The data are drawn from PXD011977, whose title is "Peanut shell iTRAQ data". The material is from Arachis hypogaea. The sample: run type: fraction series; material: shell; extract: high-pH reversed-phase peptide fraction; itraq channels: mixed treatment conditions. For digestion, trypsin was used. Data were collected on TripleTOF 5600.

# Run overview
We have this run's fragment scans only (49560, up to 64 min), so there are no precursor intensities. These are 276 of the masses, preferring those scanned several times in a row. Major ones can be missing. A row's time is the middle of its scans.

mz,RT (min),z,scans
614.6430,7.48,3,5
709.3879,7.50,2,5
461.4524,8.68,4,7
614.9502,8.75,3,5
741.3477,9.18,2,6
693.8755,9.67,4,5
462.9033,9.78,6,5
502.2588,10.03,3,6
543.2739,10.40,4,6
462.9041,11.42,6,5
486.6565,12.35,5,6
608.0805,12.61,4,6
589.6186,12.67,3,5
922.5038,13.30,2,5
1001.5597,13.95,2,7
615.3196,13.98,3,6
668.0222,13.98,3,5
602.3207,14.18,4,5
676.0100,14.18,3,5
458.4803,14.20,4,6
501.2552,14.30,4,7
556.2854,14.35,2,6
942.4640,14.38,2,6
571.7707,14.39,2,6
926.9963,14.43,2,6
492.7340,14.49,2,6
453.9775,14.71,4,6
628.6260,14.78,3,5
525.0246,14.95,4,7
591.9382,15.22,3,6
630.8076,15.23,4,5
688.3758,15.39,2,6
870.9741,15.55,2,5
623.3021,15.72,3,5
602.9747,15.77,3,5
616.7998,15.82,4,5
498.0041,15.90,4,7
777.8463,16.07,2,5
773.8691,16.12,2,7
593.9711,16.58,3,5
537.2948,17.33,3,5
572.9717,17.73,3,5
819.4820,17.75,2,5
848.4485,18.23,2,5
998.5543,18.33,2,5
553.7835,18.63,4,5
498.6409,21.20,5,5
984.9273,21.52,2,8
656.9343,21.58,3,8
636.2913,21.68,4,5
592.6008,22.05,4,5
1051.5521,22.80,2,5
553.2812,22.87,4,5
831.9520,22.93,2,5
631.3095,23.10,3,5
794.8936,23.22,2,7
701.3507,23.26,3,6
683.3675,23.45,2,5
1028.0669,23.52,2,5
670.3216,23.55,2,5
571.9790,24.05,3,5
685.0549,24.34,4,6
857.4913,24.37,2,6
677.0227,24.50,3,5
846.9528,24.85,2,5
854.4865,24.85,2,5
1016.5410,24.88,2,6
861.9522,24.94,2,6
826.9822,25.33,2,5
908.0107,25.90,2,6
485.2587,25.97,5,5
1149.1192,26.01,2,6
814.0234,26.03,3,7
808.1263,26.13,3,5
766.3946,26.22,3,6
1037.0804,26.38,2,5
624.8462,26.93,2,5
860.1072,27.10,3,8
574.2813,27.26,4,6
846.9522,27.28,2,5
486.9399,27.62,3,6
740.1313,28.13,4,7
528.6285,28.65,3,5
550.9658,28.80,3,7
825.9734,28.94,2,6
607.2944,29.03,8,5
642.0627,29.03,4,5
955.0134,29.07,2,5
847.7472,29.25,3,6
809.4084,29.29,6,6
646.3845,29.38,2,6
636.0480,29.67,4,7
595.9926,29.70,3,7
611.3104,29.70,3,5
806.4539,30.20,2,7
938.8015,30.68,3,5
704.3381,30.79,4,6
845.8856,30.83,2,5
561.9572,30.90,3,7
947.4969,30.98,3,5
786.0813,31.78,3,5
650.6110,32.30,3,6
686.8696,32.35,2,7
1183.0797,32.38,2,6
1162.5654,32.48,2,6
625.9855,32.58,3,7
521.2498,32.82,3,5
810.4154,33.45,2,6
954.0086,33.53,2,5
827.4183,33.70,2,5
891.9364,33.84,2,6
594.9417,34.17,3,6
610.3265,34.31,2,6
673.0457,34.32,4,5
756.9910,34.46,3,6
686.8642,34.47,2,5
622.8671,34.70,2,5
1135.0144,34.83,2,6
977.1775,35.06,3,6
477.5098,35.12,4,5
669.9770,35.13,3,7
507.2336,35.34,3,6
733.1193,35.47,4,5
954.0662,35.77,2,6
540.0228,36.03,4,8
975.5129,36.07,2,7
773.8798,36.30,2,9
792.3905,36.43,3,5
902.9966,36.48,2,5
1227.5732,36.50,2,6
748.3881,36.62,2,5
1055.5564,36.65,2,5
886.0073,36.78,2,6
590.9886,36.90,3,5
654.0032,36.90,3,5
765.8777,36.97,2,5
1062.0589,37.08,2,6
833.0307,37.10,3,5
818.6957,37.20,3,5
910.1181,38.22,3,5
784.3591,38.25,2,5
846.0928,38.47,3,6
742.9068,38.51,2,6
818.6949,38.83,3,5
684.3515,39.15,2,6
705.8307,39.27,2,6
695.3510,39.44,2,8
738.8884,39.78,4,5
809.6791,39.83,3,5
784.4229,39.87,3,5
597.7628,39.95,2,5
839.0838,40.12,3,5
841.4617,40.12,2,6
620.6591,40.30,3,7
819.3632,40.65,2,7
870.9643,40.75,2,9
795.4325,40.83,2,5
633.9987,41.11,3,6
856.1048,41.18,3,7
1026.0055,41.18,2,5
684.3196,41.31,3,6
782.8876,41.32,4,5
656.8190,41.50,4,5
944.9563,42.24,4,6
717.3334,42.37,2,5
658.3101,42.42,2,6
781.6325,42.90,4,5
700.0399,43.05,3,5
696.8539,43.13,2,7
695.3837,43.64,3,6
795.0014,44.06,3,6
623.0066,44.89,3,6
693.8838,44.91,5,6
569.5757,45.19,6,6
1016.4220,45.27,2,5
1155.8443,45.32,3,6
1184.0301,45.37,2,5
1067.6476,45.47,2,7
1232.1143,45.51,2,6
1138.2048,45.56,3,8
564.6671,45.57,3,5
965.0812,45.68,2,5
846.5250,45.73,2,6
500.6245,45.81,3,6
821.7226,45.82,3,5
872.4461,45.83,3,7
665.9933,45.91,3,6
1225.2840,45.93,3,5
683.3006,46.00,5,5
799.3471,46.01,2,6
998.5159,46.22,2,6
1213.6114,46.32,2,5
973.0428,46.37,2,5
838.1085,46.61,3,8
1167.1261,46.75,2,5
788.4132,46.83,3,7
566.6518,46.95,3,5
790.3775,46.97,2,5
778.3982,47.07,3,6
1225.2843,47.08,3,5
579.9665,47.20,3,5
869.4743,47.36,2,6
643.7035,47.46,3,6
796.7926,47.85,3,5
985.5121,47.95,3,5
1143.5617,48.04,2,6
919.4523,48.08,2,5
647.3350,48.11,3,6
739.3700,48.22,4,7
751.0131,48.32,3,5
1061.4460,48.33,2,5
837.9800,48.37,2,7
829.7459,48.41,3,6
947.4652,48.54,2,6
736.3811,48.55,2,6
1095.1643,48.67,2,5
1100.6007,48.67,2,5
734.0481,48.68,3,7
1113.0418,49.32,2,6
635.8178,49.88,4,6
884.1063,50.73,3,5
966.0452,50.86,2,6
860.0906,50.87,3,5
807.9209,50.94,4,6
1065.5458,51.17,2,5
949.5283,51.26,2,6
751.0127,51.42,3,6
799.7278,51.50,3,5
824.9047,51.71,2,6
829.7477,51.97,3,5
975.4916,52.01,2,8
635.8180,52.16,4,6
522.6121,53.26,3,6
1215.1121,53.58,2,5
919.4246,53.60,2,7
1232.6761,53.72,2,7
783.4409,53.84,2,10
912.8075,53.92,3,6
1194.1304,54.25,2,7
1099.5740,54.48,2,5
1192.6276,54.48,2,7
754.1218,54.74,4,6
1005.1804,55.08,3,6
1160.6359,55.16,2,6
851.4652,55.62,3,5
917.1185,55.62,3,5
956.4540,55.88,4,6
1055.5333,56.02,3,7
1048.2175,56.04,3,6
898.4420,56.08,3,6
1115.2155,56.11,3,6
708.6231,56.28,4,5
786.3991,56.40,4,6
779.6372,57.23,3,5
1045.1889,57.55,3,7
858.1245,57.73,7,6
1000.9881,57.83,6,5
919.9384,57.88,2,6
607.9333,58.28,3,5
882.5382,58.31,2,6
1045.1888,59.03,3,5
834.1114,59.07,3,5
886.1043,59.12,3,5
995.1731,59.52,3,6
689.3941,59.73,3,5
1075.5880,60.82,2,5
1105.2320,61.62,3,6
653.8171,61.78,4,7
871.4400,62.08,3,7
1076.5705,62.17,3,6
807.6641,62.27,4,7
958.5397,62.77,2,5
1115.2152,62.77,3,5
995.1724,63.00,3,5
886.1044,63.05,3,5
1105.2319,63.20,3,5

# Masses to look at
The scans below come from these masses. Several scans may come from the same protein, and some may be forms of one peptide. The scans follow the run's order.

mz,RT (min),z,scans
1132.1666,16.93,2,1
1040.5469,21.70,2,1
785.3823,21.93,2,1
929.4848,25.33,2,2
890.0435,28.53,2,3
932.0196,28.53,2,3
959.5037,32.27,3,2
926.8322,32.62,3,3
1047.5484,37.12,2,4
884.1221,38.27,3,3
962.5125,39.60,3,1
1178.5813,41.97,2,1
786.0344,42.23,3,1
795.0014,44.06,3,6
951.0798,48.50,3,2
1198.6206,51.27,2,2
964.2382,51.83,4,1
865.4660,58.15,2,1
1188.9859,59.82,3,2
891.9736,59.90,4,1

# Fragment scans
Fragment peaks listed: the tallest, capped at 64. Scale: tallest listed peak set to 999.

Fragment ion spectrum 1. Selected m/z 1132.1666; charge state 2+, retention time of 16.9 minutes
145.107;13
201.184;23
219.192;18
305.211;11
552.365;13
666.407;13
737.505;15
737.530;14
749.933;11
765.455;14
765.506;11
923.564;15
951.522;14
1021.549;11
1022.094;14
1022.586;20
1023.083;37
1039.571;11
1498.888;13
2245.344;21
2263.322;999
Peak annotations: y2 552.37; y3 666.41; y4 765.46; y6 951.52; b1 737.51; b3 923.56; b8 1498.89; b8(2+) 749.93; parent 2263.32; cleaved tag 305.21
ID: [iTRAQ8plex]-K[iTRAQ8plex]GEIYLADVNTK[iTRAQ8plex]
ID confidence: strong, 90%
From: Mitochondrial outer membrane protein porin (Ahy_A03g010952, A0A445DP69)

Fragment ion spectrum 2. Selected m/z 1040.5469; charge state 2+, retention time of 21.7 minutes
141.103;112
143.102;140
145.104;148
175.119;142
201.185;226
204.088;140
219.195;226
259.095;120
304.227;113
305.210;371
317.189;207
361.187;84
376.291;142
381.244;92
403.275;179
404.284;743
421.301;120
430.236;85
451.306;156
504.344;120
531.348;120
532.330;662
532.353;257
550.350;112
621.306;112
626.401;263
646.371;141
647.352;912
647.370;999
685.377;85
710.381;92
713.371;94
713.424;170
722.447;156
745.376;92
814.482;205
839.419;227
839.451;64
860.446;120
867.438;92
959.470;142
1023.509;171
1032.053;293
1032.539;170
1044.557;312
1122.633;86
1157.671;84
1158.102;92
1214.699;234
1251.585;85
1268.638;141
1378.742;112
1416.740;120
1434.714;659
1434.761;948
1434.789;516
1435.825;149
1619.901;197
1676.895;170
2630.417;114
Peak annotations: y1 175.12; y3 317.19; y6 626.40; y7 713.42; y8 814.48; y10 1044.56; y11 1157.67; y12 1214.70; y14 1434.76; y16 1676.90; b1 404.28; b2 532.33; b3 646.37; y14-H2O 1416.74; b4-H2O 685.38; a1 376.29; a2 504.34; parent-NH3(2+) 1032.05; internal PVIA 381.24; cleaved tag 305.21; parent-NH3(2+) iso1 1032.54
ID: [iTRAQ8plex]-VQNGYGLTETSPVIAAR
ID confidence: very strong, 99%
From: AMP-dependent synthetase/ligase domain-containing protein (Ahy_B04g069102, A0A444ZBP7)

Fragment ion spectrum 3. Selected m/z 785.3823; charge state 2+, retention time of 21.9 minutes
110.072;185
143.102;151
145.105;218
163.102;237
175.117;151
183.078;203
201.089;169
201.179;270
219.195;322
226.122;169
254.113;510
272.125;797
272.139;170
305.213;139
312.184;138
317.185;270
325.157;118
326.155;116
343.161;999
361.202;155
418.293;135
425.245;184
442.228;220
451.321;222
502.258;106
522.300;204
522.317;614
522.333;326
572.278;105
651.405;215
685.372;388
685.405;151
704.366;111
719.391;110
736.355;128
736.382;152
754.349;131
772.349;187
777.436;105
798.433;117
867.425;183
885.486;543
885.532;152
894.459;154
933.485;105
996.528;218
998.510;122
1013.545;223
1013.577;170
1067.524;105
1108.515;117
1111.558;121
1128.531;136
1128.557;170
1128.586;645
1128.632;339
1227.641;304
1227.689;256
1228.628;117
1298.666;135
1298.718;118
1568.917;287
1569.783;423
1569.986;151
Peak annotations: y1 175.12; y2 312.18; y3 425.25; y4 522.32; y5 685.37; y6 798.43; y7 885.49; y8 1013.55; y9 1128.59; y10 1227.64; y11 1298.67; b2 201.09; b3 272.13; b4 343.16; b5 442.23; b8 772.35; y8-NH3 996.53; y9-NH3 1111.56; b2-H2O 183.08; b3-H2O 254.11; b4-H2O 325.16; b8-H2O 754.35; b9-H2O 867.43; b11-NH3 1128.53; parent 1569.78; Imm-H 110.07; y10 iso1 1228.63
ID: [Acetyl]-GTAAVDQSLYPLHR
ID confidence: very strong, 99%
From: Phosphoglycerate mutase-like protein (Ahy_B07g086564, A0A444YA76)

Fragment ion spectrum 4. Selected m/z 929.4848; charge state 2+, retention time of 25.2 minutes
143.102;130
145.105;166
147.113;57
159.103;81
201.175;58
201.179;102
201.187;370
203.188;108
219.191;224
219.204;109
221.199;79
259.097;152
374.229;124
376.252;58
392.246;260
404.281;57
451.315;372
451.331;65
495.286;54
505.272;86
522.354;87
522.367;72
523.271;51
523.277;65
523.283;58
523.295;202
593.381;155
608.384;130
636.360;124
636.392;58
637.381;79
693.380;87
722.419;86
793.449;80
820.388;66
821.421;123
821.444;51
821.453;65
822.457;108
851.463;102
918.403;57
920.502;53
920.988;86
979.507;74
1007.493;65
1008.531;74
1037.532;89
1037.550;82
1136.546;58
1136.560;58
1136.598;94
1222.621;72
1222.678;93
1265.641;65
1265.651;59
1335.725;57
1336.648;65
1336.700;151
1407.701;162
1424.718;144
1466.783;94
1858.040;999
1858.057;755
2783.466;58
Peak annotations: y1 451.32; y2 522.35; y3 593.38; y4 722.42; y5 851.46; y6 1037.55; y8 1222.62; y9 1335.73; y10 1466.78; b1 392.25; b2 523.28; b3 636.36; b4 693.38; b5 821.45; b6 1007.49; b7 1136.56; b8 1265.64; b9 1336.65; b10 1407.70; b2-H2O 505.27; a2 495.29; a3 608.38; a5 793.45; parent-H2O(2+) 920.50; parent-NH3(2+) 920.99
ID: [iTRAQ8plex]-SMLGQWEEAAK[iTRAQ8plex]
ID confidence: very strong, 99%
From: STI1 domain-containing protein (Ahy_A01g002628, A0A445ERB3)

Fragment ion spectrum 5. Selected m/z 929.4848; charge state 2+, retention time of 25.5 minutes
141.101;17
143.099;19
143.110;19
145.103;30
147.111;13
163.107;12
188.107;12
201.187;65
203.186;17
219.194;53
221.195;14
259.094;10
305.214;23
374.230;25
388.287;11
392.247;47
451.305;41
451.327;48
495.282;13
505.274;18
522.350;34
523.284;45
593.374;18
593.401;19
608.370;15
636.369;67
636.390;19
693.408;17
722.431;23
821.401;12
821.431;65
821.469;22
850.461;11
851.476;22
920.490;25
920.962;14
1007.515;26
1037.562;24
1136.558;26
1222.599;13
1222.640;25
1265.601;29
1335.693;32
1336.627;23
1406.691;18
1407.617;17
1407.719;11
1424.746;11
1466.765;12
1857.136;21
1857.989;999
Same precursor as scan 4 and at about the same time. Shared peaks include scan 4's b9, b10, y2, y4, y5, y6, y8 and y10.
Peak annotations: y1 451.33; y2 522.35; y3 593.40; y4 722.43; y5 851.48; y6 1037.56; y8 1222.64; y9 1335.69; y10 1466.77; b1 392.25; b2 523.28; b3 636.37; b4 693.41; b5 821.43; b6 1007.52; b7 1136.56; b8 1265.60; b9 1336.63; b10 1407.72; b2-H2O 505.27; a2 495.28; a3 608.37; parent-H2O(2+) 920.49; parent-NH3(2+) 920.96; parent 1857.99; cleaved tag 305.21
ID: [iTRAQ8plex]-SMLGQWEEAAK[iTRAQ8plex]
ID confidence: very strong, 99%
From: STI1 domain-containing protein (Ahy_A01g002628, A0A445ERB3)

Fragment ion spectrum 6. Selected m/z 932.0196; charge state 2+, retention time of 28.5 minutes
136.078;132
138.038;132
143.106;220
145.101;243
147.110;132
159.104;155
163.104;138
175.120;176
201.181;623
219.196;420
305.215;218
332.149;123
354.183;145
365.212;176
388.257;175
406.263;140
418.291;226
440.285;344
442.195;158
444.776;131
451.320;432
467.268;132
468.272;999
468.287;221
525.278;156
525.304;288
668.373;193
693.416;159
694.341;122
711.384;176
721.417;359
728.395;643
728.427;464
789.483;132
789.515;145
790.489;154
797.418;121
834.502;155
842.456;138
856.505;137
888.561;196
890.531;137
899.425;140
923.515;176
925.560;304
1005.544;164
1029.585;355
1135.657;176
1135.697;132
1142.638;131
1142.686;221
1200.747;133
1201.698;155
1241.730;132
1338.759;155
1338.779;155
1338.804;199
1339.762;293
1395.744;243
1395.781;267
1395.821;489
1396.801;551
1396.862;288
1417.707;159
Peak annotations: y1 175.12; y6 728.40; y9 1029.59; y10 1142.64; y11 1241.73; y12 1338.78; y13 1395.78; b1 468.27; b2 525.30; b4 721.42; b5 834.50; b8 1135.66; y6-NH3 711.38; a1 440.29; a4 693.42; parent-NH3(2+) 923.52; internal IPQQ 467.27; Imm-Y 136.08; cleaved tag 305.22
ID: [iTRAQ8plex]-YGPVISTIPQQLSR
ID confidence: very strong, 99%
From: Pre-mRNA cleavage factor Im 25 kDa subunit (Ahy_A09g042478, A0A445BFZ9)

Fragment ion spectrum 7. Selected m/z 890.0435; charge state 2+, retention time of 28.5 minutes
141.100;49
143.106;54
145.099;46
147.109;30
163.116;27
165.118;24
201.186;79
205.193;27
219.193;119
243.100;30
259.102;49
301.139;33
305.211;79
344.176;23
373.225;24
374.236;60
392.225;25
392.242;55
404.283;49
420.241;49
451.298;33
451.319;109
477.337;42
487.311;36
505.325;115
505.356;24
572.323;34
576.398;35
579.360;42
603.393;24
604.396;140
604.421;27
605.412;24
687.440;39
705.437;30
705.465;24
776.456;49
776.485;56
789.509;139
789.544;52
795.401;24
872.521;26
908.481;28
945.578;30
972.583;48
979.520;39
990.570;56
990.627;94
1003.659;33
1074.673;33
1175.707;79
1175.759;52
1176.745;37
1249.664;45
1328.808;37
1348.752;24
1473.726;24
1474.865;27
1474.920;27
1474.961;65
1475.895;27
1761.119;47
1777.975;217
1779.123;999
Peak annotations: y1 451.32; y2 579.36; y4 789.51; y6 1003.66; y7 1074.67; y8 1175.71; b1 392.24; b2 505.33; b3 604.40; b4 705.44; b5 776.49; b7 990.63; b10 1328.81; y5-H2O 872.52; b2-H2O 487.31; b4-H2O 687.44; b7-H2O 972.58; a2 477.34; a3 576.40; parent 1779.12; cleaved tag 305.21
ID: [iTRAQ8plex]-SLVTALTPLQK[iTRAQ8plex]
ID confidence: very strong, 99%
From: non-specific serine/threonine protein kinase (Ahy_A08g039125, A0A445BVR8)

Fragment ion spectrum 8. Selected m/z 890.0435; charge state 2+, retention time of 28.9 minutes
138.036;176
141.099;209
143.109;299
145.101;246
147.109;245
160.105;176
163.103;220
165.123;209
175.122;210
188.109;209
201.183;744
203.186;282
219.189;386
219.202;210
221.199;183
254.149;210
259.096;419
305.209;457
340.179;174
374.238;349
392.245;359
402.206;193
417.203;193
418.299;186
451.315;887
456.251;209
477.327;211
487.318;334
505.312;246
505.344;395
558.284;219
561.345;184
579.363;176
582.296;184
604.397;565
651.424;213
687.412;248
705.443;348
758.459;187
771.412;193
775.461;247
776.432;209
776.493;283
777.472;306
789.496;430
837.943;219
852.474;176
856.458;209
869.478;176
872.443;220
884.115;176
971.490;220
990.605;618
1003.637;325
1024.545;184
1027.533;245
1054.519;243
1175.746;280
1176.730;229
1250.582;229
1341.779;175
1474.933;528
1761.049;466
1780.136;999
Same precursor as scan 7 and at about the same time. The peaks in common include scan 7's b3, b4, b5, b7, y1, y2, y4 and y6.
Peak annotations: y1 451.32; y2 579.36; y4 789.50; y6 1003.64; y8 1175.75; b1 392.25; b2 505.34; b3 604.40; b4 705.44; b5 776.49; b7 990.61; b2-H2O 487.32; b4-H2O 687.41; b5-H2O 758.46; a2 477.33; cleaved tag 305.21; y8 iso1 1176.73
ID: [iTRAQ8plex]-SLVTALTPLQK[iTRAQ8plex]
ID confidence: very strong, 99%
From: non-specific serine/threonine protein kinase (Ahy_A08g039125, A0A445BVR8)

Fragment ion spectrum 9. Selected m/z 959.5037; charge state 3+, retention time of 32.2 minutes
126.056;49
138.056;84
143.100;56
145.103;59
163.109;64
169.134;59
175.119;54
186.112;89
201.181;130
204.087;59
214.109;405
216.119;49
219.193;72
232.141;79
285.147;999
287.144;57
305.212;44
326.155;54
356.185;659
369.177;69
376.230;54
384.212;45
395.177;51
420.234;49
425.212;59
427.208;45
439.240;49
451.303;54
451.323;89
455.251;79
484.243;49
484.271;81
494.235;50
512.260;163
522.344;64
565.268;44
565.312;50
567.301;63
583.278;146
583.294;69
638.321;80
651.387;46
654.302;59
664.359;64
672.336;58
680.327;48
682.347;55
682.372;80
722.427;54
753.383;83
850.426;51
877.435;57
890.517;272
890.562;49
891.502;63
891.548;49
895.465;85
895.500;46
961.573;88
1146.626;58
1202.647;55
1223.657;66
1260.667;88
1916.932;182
Peak annotations: no ion series assigned
ID: no confident match

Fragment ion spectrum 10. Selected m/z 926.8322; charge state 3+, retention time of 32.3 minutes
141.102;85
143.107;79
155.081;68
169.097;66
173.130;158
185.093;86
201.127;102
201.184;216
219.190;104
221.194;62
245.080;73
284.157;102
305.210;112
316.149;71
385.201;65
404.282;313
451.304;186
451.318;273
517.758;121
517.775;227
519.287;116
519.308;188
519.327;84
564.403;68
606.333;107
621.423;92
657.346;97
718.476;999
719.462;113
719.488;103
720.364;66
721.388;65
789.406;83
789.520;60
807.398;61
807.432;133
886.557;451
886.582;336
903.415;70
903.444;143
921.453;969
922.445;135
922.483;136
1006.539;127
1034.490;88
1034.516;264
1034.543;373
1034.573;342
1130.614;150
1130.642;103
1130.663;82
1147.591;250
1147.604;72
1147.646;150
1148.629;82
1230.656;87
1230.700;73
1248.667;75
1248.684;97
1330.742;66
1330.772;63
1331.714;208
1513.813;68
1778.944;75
Peak annotations: y1 451.32; y2 564.40; y3 621.42; y4 718.48; y5 789.52; y6 886.56; y8 1130.64; y10 1330.74; y19(2+) 1130.61; b1 404.28; b2 519.31; b3 606.33; b4 720.36; b5 807.43; b6 921.45; b7 1034.54; b8 1147.65; b9 1248.67; y10-NH3(2+) 657.35; y12-NH3 1513.81; b5-H2O 789.41; b6-H2O 903.44; b9-H2O 1230.66; b10-H2O 1331.71; a7 1006.54; internal PA-CO 141.10; internal PG 155.08; internal PA 169.10; internal TV-CO 173.13; internal TV 201.13; internal DE 245.08; internal TVD 316.15; cleaved tag 305.21; y4 iso1 719.49; b6 iso1 922.45
ID: [iTRAQ8plex]-VDSNSNLLTTVTVDEPAPGLK[iTRAQ8plex]
ID confidence: very strong, 99%
From: Mitochondrial outer membrane protein porin (Ahy_A03g010952, A0A445DP69)

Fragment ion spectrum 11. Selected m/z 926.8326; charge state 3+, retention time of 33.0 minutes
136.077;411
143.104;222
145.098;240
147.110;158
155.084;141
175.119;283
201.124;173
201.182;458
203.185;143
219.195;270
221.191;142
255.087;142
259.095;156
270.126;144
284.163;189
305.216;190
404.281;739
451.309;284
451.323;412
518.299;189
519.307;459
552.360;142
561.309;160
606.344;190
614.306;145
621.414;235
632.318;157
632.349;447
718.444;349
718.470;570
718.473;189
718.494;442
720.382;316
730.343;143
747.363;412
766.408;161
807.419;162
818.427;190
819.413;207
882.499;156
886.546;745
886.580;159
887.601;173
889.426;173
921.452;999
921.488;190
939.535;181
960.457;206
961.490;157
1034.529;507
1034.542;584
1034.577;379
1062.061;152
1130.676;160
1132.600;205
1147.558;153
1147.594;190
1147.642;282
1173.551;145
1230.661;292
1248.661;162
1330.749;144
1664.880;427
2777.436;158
The same precursor as scan 10. Shared peaks include scan 10's b6, b7, b8, b9, y1, y3, y4 and y10.
Peak annotations: y1 451.32; y3 621.41; y4 718.47; y6 886.58; y8 1130.68; y10 1330.75; b1 404.28; b2 519.31; b3 606.34; b4 720.38; b5 807.42; b6 921.45; b7 1034.54; b8 1147.64; b9 1248.66; b9-H2O 1230.66; cleaved tag 305.22
ID: [iTRAQ8plex]-VDSNSNLLTTVTVDEPAPGLK[iTRAQ8plex]
ID confidence: very strong, 99%
From: Mitochondrial outer membrane protein porin (Ahy_A03g010952, A0A445DP69)

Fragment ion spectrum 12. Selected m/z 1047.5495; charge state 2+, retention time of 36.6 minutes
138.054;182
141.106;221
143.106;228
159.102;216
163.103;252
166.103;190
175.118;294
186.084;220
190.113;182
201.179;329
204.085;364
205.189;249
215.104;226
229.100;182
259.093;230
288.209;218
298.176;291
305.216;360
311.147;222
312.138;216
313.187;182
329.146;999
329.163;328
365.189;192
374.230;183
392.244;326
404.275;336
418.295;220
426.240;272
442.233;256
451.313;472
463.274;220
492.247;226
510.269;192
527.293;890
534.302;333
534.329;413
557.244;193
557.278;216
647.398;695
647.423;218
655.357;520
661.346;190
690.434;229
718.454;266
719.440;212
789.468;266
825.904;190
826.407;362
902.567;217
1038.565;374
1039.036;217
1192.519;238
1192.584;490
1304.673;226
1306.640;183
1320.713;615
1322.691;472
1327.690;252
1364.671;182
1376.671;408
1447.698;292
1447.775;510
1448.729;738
Peak annotations: y1 175.12; y5 527.29; y6 655.36; y11 1192.58; y13 1376.67; y14 1447.70; b1 392.24; b2 463.27; b3 534.33; b4 647.40; b5 718.45; b6 789.47; b7 902.57; y5-NH3 510.27; a5 690.43; parent-H2O(2+) 1038.57; parent-NH3(2+) 1039.04; cleaved tag 305.22
ID: [iTRAQ8plex]-SAAIAALSSSFEQPPSAR
ID confidence: very strong, 99%
From: HP domain-containing protein (Ahy_A04g020442, A0A445DHP5)

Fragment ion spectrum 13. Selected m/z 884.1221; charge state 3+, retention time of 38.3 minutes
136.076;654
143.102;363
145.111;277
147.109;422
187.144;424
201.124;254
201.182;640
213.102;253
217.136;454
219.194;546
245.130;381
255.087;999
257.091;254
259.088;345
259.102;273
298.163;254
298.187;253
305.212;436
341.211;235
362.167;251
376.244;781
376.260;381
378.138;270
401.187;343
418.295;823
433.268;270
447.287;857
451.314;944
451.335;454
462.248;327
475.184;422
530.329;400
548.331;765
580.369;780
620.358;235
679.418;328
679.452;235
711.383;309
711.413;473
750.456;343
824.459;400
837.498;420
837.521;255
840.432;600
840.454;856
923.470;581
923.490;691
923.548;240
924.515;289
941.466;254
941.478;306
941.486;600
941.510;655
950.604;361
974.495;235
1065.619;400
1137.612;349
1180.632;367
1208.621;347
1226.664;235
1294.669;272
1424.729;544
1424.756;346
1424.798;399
Peak annotations: y1 451.31; y2 580.37; y3 679.42; y4 750.46; y5 837.50; y6 950.60; y7 1065.62; y8 1180.63; y10 1424.76; b1 376.24; b2 447.29; b3 548.33; b4 711.38; b5 840.43; b6 941.49; b9 1226.66; b3-H2O 530.33; b6-H2O 923.47; b8-H2O 1137.61; b9-H2O 1208.62; internal PFN[Deamidated]D 475.18; Imm-Y 136.08; cleaved tag 305.21
ID: [iTRAQ8plex]-AATYETLTAPFN[Deamidated]DLSAVEK[iTRAQ8plex]
ID confidence: very strong, 98%
From: glutamate-1-semialdehyde 2,1-aminomutase (Ahy_A03g016588, A0A445E3R9)

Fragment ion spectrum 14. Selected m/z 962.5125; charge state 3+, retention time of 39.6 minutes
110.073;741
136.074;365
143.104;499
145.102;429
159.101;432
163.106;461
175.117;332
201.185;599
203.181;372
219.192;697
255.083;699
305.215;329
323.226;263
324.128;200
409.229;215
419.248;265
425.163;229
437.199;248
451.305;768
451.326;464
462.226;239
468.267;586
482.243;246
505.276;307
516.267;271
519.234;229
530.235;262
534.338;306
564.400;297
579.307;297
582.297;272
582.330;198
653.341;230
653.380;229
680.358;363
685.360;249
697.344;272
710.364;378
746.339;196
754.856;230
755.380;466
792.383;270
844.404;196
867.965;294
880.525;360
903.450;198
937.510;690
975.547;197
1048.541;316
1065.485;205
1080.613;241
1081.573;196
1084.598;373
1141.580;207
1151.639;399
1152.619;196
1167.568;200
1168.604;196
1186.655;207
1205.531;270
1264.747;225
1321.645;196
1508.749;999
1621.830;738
Peak annotations: y1 451.33; y5 880.53; y7 1080.61; y8 1151.64; y9 1264.75; y19(2+) 1152.62; b1 468.27; b2 582.33; b3 653.34; b4 710.36; b6 937.51; b7 1084.60; b10(2+) 697.34; b11 1508.75; b11(2+) 754.86; b12 1621.83; b13(2+) 867.97; b14(2+) 903.45; y6-H2O 975.55; b8-H2O 1167.57; b8-NH3 1168.60; b11-NH3(2+) 746.34; internal HAD 324.13; Imm-H 110.07; Imm-Y 136.07; cleaved tag 305.22
ID: [iTRAQ8plex]-YNAGLNFTHADLIASLTVNDK[iTRAQ8plex]
ID confidence: very strong, 99%
From: Mitochondrial outer membrane protein porin (Ahy_A03g010952, A0A445DP69)

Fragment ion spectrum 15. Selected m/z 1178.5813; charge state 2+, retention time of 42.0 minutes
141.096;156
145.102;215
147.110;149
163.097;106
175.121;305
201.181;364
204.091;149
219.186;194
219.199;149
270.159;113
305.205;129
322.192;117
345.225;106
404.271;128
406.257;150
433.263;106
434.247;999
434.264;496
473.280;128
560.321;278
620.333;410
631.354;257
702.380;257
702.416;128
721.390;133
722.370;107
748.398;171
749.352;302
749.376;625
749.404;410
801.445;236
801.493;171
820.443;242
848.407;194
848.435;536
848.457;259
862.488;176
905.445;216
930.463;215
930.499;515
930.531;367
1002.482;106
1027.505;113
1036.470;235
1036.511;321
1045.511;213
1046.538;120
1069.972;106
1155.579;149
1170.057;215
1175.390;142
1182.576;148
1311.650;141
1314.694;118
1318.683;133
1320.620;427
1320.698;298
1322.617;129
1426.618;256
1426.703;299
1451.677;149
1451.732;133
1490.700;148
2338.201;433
Peak annotations: y1 175.12; y3 345.23; y4 473.28; y5 560.32; y6 631.35; y7 702.38; y8 801.45; y9 930.50; y10 1045.51; y12 1320.62; y13 1451.68; b1 434.25; b2 620.33; b3 749.38; b4 848.44; b5 905.45; b6 1036.51; b8 1311.65; b9 1426.70; y10-H2O 1027.51; y11-H2O 1155.58; y14-H2O 1490.70; a1 406.26; a3 721.39; a4 820.44; parent-NH3(2+) 1170.06
ID: [iTRAQ8plex]-EWEVGMFQDEVAASQGIR
ID confidence: very strong, 99%
From: indole-3-glycerol-phosphate synthase (Ahy_B02g061400, A0A445AKZ4)

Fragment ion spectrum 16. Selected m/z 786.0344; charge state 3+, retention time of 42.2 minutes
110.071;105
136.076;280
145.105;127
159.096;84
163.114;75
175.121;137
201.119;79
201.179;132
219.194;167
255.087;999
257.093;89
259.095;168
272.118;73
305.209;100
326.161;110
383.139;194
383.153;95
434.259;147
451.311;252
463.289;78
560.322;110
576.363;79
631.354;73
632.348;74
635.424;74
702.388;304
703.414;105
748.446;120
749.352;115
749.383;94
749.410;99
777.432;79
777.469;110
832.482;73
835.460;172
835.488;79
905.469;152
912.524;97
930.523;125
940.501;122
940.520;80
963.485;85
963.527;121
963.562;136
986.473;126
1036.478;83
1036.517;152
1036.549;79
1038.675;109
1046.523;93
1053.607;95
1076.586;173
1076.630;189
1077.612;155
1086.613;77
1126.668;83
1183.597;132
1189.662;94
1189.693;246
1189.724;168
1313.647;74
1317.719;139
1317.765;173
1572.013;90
Same neutral mass as scan 15, at another charge and at about the same time. The peaks in common include that scan's b3, b6, y1, y5, y6 and y7.
Peak annotations: y1 175.12; y5 560.32; y6 631.35; y7 702.39; y9 930.52; b1 434.26; b3 749.38; b5 905.47; b6 1036.52; b7 1183.60
ID: [iTRAQ8plex]-EWEVGMFQDEVAASQGIR
ID confidence: very strong, 99%
From: indole-3-glycerol-phosphate synthase (Ahy_B02g061400, A0A445AKZ4)

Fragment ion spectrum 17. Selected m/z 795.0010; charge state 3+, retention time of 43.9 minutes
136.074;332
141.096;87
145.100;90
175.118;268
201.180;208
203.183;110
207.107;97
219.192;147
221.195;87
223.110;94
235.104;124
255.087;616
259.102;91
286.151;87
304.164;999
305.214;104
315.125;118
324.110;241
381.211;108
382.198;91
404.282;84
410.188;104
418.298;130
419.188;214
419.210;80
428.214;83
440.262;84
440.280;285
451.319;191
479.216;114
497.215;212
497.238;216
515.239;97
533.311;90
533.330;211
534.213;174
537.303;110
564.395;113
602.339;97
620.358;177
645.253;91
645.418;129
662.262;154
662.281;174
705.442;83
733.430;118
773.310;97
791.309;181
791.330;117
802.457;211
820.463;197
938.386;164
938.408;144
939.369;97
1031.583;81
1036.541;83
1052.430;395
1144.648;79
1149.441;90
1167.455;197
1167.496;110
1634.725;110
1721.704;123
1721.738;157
Peak annotations: no ion series assigned
ID: not identified

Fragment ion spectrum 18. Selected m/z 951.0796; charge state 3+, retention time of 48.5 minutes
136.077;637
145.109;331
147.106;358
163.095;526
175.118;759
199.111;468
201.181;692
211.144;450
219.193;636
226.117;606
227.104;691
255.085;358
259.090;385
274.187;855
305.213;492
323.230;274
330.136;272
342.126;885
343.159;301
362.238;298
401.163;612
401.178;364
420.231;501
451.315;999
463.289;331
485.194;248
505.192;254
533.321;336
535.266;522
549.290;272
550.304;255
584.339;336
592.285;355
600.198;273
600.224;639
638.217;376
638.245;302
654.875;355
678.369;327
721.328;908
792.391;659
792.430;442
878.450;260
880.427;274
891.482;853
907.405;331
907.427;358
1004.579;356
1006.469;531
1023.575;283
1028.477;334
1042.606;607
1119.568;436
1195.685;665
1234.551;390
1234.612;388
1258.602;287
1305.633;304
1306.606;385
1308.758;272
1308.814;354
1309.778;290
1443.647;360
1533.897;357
Peak annotations: y5 638.22; b1 420.23; b2 535.27; b3 592.29; b4 721.33; b5 907.41; b6 1006.47; b7 1119.57; b8 1234.61; b9 1305.63; Imm-Y 136.08; cleaved tag 305.21
ID: [iTRAQ8plex]-DDGEWVLDAPEEEDIPVPEDYD
ID confidence: strong, 90%
From: a variant or close relative of Phospholipase A1 (Ahy_B03g066632, A0A445A4R0)

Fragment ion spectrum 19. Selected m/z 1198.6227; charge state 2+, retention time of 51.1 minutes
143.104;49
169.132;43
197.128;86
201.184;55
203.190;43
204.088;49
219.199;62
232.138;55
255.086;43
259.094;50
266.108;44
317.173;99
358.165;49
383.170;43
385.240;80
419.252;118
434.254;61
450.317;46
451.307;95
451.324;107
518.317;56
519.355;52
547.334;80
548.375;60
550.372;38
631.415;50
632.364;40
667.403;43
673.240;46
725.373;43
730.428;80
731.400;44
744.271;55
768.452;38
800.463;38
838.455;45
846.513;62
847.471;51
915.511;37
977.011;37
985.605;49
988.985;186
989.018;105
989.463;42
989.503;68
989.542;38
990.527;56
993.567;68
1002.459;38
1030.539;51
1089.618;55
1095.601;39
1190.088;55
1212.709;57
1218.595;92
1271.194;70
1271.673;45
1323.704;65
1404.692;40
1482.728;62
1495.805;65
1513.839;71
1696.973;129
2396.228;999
Peak annotations: y2 232.14; y8 1002.46; b1 434.25; b4 725.37; b5 838.46; b8 1095.60; parent-NH3(2+) 1190.09; parent 2396.23
ID: [iTRAQ8plex]-EAGYLTVGVVTYPFSFEGR
ID confidence: strong, 90%
From: Uncharacterized protein (Ahy_A01g004675, A0A445EWS6)
Probably mixed in: [iTRAQ8plex]-NVLTNFWGMDFTTDK[iTRAQ8plex] [z=2] - b2 518.32; y5 915.51; b6 993.57; y6 1030.54; y8 1218.60; b10 1482.73

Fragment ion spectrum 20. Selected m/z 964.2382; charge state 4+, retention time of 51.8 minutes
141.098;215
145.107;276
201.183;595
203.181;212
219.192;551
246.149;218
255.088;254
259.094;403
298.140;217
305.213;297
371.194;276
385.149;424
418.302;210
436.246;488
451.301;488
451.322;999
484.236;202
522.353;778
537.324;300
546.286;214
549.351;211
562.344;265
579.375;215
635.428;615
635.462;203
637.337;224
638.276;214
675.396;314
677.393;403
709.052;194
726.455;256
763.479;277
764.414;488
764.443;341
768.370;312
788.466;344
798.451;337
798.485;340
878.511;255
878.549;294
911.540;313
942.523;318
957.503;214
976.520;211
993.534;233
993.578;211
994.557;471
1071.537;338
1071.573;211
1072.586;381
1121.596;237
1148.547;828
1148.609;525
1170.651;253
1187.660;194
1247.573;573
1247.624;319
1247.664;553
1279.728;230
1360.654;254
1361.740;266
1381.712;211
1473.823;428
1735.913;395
Peak annotations: y1 451.32; y2 522.35; y3 635.43; y4 763.48; y5 878.51; y6 993.53; b1 436.25; b2 549.35; b3 677.39; b4 764.41; b6 976.52; b8 1148.55; b9 1247.62; b10 1360.65; b11 1473.82; internal LEQ 371.19; cleaved tag 305.21
ID: [iTRAQ8plex]-MLQSPDGDVIITNDGATILEQMDVDN[Deamidated]QIAK[iTRAQ8plex]
ID confidence: moderate, 80%
Not ruled out: [iTRAQ8plex]-MLQSPDGDVIITNDGATILEQMDVDNQ[Deamidated]IAK[iTRAQ8plex] - very weak, 5%
These differ only in where the modification sits.
From: T-complex protein 1 subunit epsilon (Ahy_B10g101769, A0A444X0C6)

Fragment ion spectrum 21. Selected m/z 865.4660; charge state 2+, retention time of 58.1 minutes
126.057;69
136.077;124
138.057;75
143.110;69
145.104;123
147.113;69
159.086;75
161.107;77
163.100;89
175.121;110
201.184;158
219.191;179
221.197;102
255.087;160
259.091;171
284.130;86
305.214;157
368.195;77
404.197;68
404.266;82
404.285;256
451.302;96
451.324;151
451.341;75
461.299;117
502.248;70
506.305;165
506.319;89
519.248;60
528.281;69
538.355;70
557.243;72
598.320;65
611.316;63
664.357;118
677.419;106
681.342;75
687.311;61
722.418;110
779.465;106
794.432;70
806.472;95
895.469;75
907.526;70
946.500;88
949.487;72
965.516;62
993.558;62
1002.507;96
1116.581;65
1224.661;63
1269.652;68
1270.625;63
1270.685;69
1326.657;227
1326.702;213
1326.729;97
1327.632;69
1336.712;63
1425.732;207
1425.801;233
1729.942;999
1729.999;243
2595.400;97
Peak annotations: y1 175.12; y4 506.31; y8 1002.51; y11 1269.65; y12 1326.70; b1 404.29; b2 461.30; b9 1224.66; parent 1729.94; cleaved tag 305.21
ID: [iTRAQ8plex]-VGPGISFFDAIFR
ID confidence: strong, 90%
From: 4-alpha-glucanotransferase (Ahy_A10g048682, A0A445B5M7)

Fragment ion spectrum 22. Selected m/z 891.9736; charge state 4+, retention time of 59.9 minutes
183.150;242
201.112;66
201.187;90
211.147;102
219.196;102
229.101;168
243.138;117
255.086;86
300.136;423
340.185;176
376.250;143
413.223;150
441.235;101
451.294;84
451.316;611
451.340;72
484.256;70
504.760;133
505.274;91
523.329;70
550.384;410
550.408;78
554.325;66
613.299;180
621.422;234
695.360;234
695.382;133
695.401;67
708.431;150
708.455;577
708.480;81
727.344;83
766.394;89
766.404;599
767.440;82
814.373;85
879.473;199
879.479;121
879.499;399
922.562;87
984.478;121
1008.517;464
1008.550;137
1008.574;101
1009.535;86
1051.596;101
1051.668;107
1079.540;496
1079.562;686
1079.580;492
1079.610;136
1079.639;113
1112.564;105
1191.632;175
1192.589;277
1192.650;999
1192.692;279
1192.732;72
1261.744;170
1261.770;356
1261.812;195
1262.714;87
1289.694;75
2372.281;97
Peak annotations: y1 451.32; y2 550.38; y3 621.42; y4 708.46; y6 922.56; y7 1051.60; y9 1261.77; y10(2+) 695.40; b1 376.25; b2 523.33; b4 695.36; b5 766.40; b6 879.48; b7 1008.52; b8 1079.56; b9 1192.65; b10 1289.69; internal IP-CO 183.15; internal IP 211.15; internal PM 229.10; internal PMA 300.14; internal PIE 340.19; internal AIPM 413.22; internal PIET 441.24; internal PMALA 484.26; internal PMALAE 613.30; b7 iso1 1009.54
ID: [iTRAQ8plex]-AFGDALEAIPMALAENSGLQPIETLSAVK[iTRAQ8plex]
ID confidence: very strong, 99%
From: T-complex protein 1 subunit epsilon (Ahy_B10g101769, A0A444X0C6)

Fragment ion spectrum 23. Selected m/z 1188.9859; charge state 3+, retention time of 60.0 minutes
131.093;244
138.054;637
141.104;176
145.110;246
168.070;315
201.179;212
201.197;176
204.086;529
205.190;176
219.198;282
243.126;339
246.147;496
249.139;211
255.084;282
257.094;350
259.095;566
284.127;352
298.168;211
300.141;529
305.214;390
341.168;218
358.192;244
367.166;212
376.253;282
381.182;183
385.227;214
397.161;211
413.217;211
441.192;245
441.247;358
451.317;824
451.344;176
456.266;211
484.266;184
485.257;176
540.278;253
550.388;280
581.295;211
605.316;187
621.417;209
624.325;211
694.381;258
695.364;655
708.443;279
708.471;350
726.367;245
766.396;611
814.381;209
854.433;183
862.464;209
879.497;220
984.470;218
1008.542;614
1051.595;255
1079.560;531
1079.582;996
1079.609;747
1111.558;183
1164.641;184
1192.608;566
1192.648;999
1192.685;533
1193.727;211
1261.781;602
The same neutral mass as scan 22, in a different charge state and at about the same time. Recurring here: scan 22's b8, b9, y1, y2, y3, y4, y7 and y9.
Peak annotations: y1 451.32; y2 550.39; y3 621.42; y4 708.44; y7 1051.60; y9 1261.78; b1 376.25; b4 695.36; b5 766.40; b6 879.50; b7 1008.54; b8 1079.56; b9 1192.65; a9 1164.64; internal PMA 300.14; internal AIPM 413.22; cleaved tag 305.21
ID: [iTRAQ8plex]-AFGDALEAIPMALAENSGLQPIETLSAVK[iTRAQ8plex]
ID confidence: strong, 90%
From: T-complex protein 1 subunit epsilon (Ahy_B10g101769, A0A444X0C6)

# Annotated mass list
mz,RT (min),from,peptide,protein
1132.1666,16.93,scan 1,[iTRAQ8plex]-K[iTRAQ8plex]GEIYLADVNTK[iTRAQ8plex],Mitochondrial outer membrane protein porin (A0A445DP69)
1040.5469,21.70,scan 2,[iTRAQ8plex]-VQNGYGLTETSPVIAAR,AMP-dependent synthetase/ligase domain-containing protein (A0A444ZBP7)
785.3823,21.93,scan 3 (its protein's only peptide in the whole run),[Acetyl]-GTAAVDQSLYPLHR,Phosphoglycerate mutase-like protein (A0A444YA76) (rests on one peptide)
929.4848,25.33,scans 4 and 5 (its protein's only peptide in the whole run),[iTRAQ8plex]-SMLGQWEEAAK[iTRAQ8plex],STI1 domain-containing protein (A0A445ERB3) (rests on one peptide)
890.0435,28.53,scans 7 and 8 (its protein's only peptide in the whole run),[iTRAQ8plex]-SLVTALTPLQK[iTRAQ8plex],non-specific serine/threonine protein kinase (A0A445BVR8) (rests on one peptide)
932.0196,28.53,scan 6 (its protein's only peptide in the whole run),[iTRAQ8plex]-YGPVISTIPQQLSR,Pre-mRNA cleavage factor Im 25 kDa subunit (A0A445BFZ9) (rests on one peptide)
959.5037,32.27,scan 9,not assigned,-
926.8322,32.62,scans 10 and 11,[iTRAQ8plex]-VDSNSNLLTTVTVDEPAPGLK[iTRAQ8plex],Mitochondrial outer membrane protein porin (A0A445DP69)
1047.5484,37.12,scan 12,[iTRAQ8plex]-SAAIAALSSSFEQPPSAR,HP domain-containing protein (A0A445DHP5)
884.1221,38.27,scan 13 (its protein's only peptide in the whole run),[iTRAQ8plex]-AATYETLTAPFN[Deamidated]DLSAVEK[iTRAQ8plex],"glutamate-1-semialdehyde 2,1-aminomutase (A0A445E3R9) (rests on one peptide)"
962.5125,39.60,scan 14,[iTRAQ8plex]-YNAGLNFTHADLIASLTVNDK[iTRAQ8plex],Mitochondrial outer membrane protein porin (A0A445DP69)
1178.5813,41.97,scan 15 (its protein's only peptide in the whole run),[iTRAQ8plex]-EWEVGMFQDEVAASQGIR,indole-3-glycerol-phosphate synthase (A0A445AKZ4) (rests on one peptide)
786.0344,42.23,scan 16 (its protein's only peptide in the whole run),[iTRAQ8plex]-EWEVGMFQDEVAASQGIR,indole-3-glycerol-phosphate synthase (A0A445AKZ4) (rests on one peptide)
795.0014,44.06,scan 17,not assigned,-
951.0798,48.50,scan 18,[iTRAQ8plex]-DDGEWVLDAPEEEDIPVPEDYD,a variant or close relative of Phospholipase A1 (A0A445A4R0)
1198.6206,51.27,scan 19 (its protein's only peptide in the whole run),[iTRAQ8plex]-EAGYLTVGVVTYPFSFEGR,Uncharacterized protein (A0A445EWS6) (rests on one peptide)
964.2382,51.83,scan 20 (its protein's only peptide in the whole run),[iTRAQ8plex]-MLQSPDGDVIITNDGATILEQMDVDN[Deamidated]QIAK[iTRAQ8plex] (site uncertain),T-complex protein 1 subunit epsilon (A0A444X0C6) (rests on one peptide)
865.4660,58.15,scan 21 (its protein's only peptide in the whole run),[iTRAQ8plex]-VGPGISFFDAIFR,4-alpha-glucanotransferase (A0A445B5M7) (rests on one peptide)
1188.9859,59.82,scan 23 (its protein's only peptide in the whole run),[iTRAQ8plex]-AFGDALEAIPMALAENSGLQPIETLSAVK[iTRAQ8plex],T-complex protein 1 subunit epsilon (A0A444X0C6) (rests on one peptide)
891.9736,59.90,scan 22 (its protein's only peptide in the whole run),[iTRAQ8plex]-AFGDALEAIPMALAENSGLQPIETLSAVK[iTRAQ8plex],T-complex protein 1 subunit epsilon (A0A444X0C6) (rests on one peptide)

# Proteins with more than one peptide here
- Scans 1, 10, 11 and 14: 3 peptides of Mitochondrial outer membrane protein porin (Ahy_A03g010952, A0A445DP69). These scans cover residues 107-118, 130-150 and 217-237 of its 335 residues.
- Scans 20, 22 and 23: 2 peptides of T-complex protein 1 subunit epsilon (Ahy_B10g101769, A0A444X0C6). These scans cover residues 56-85 and 502-530 of its 591 residues.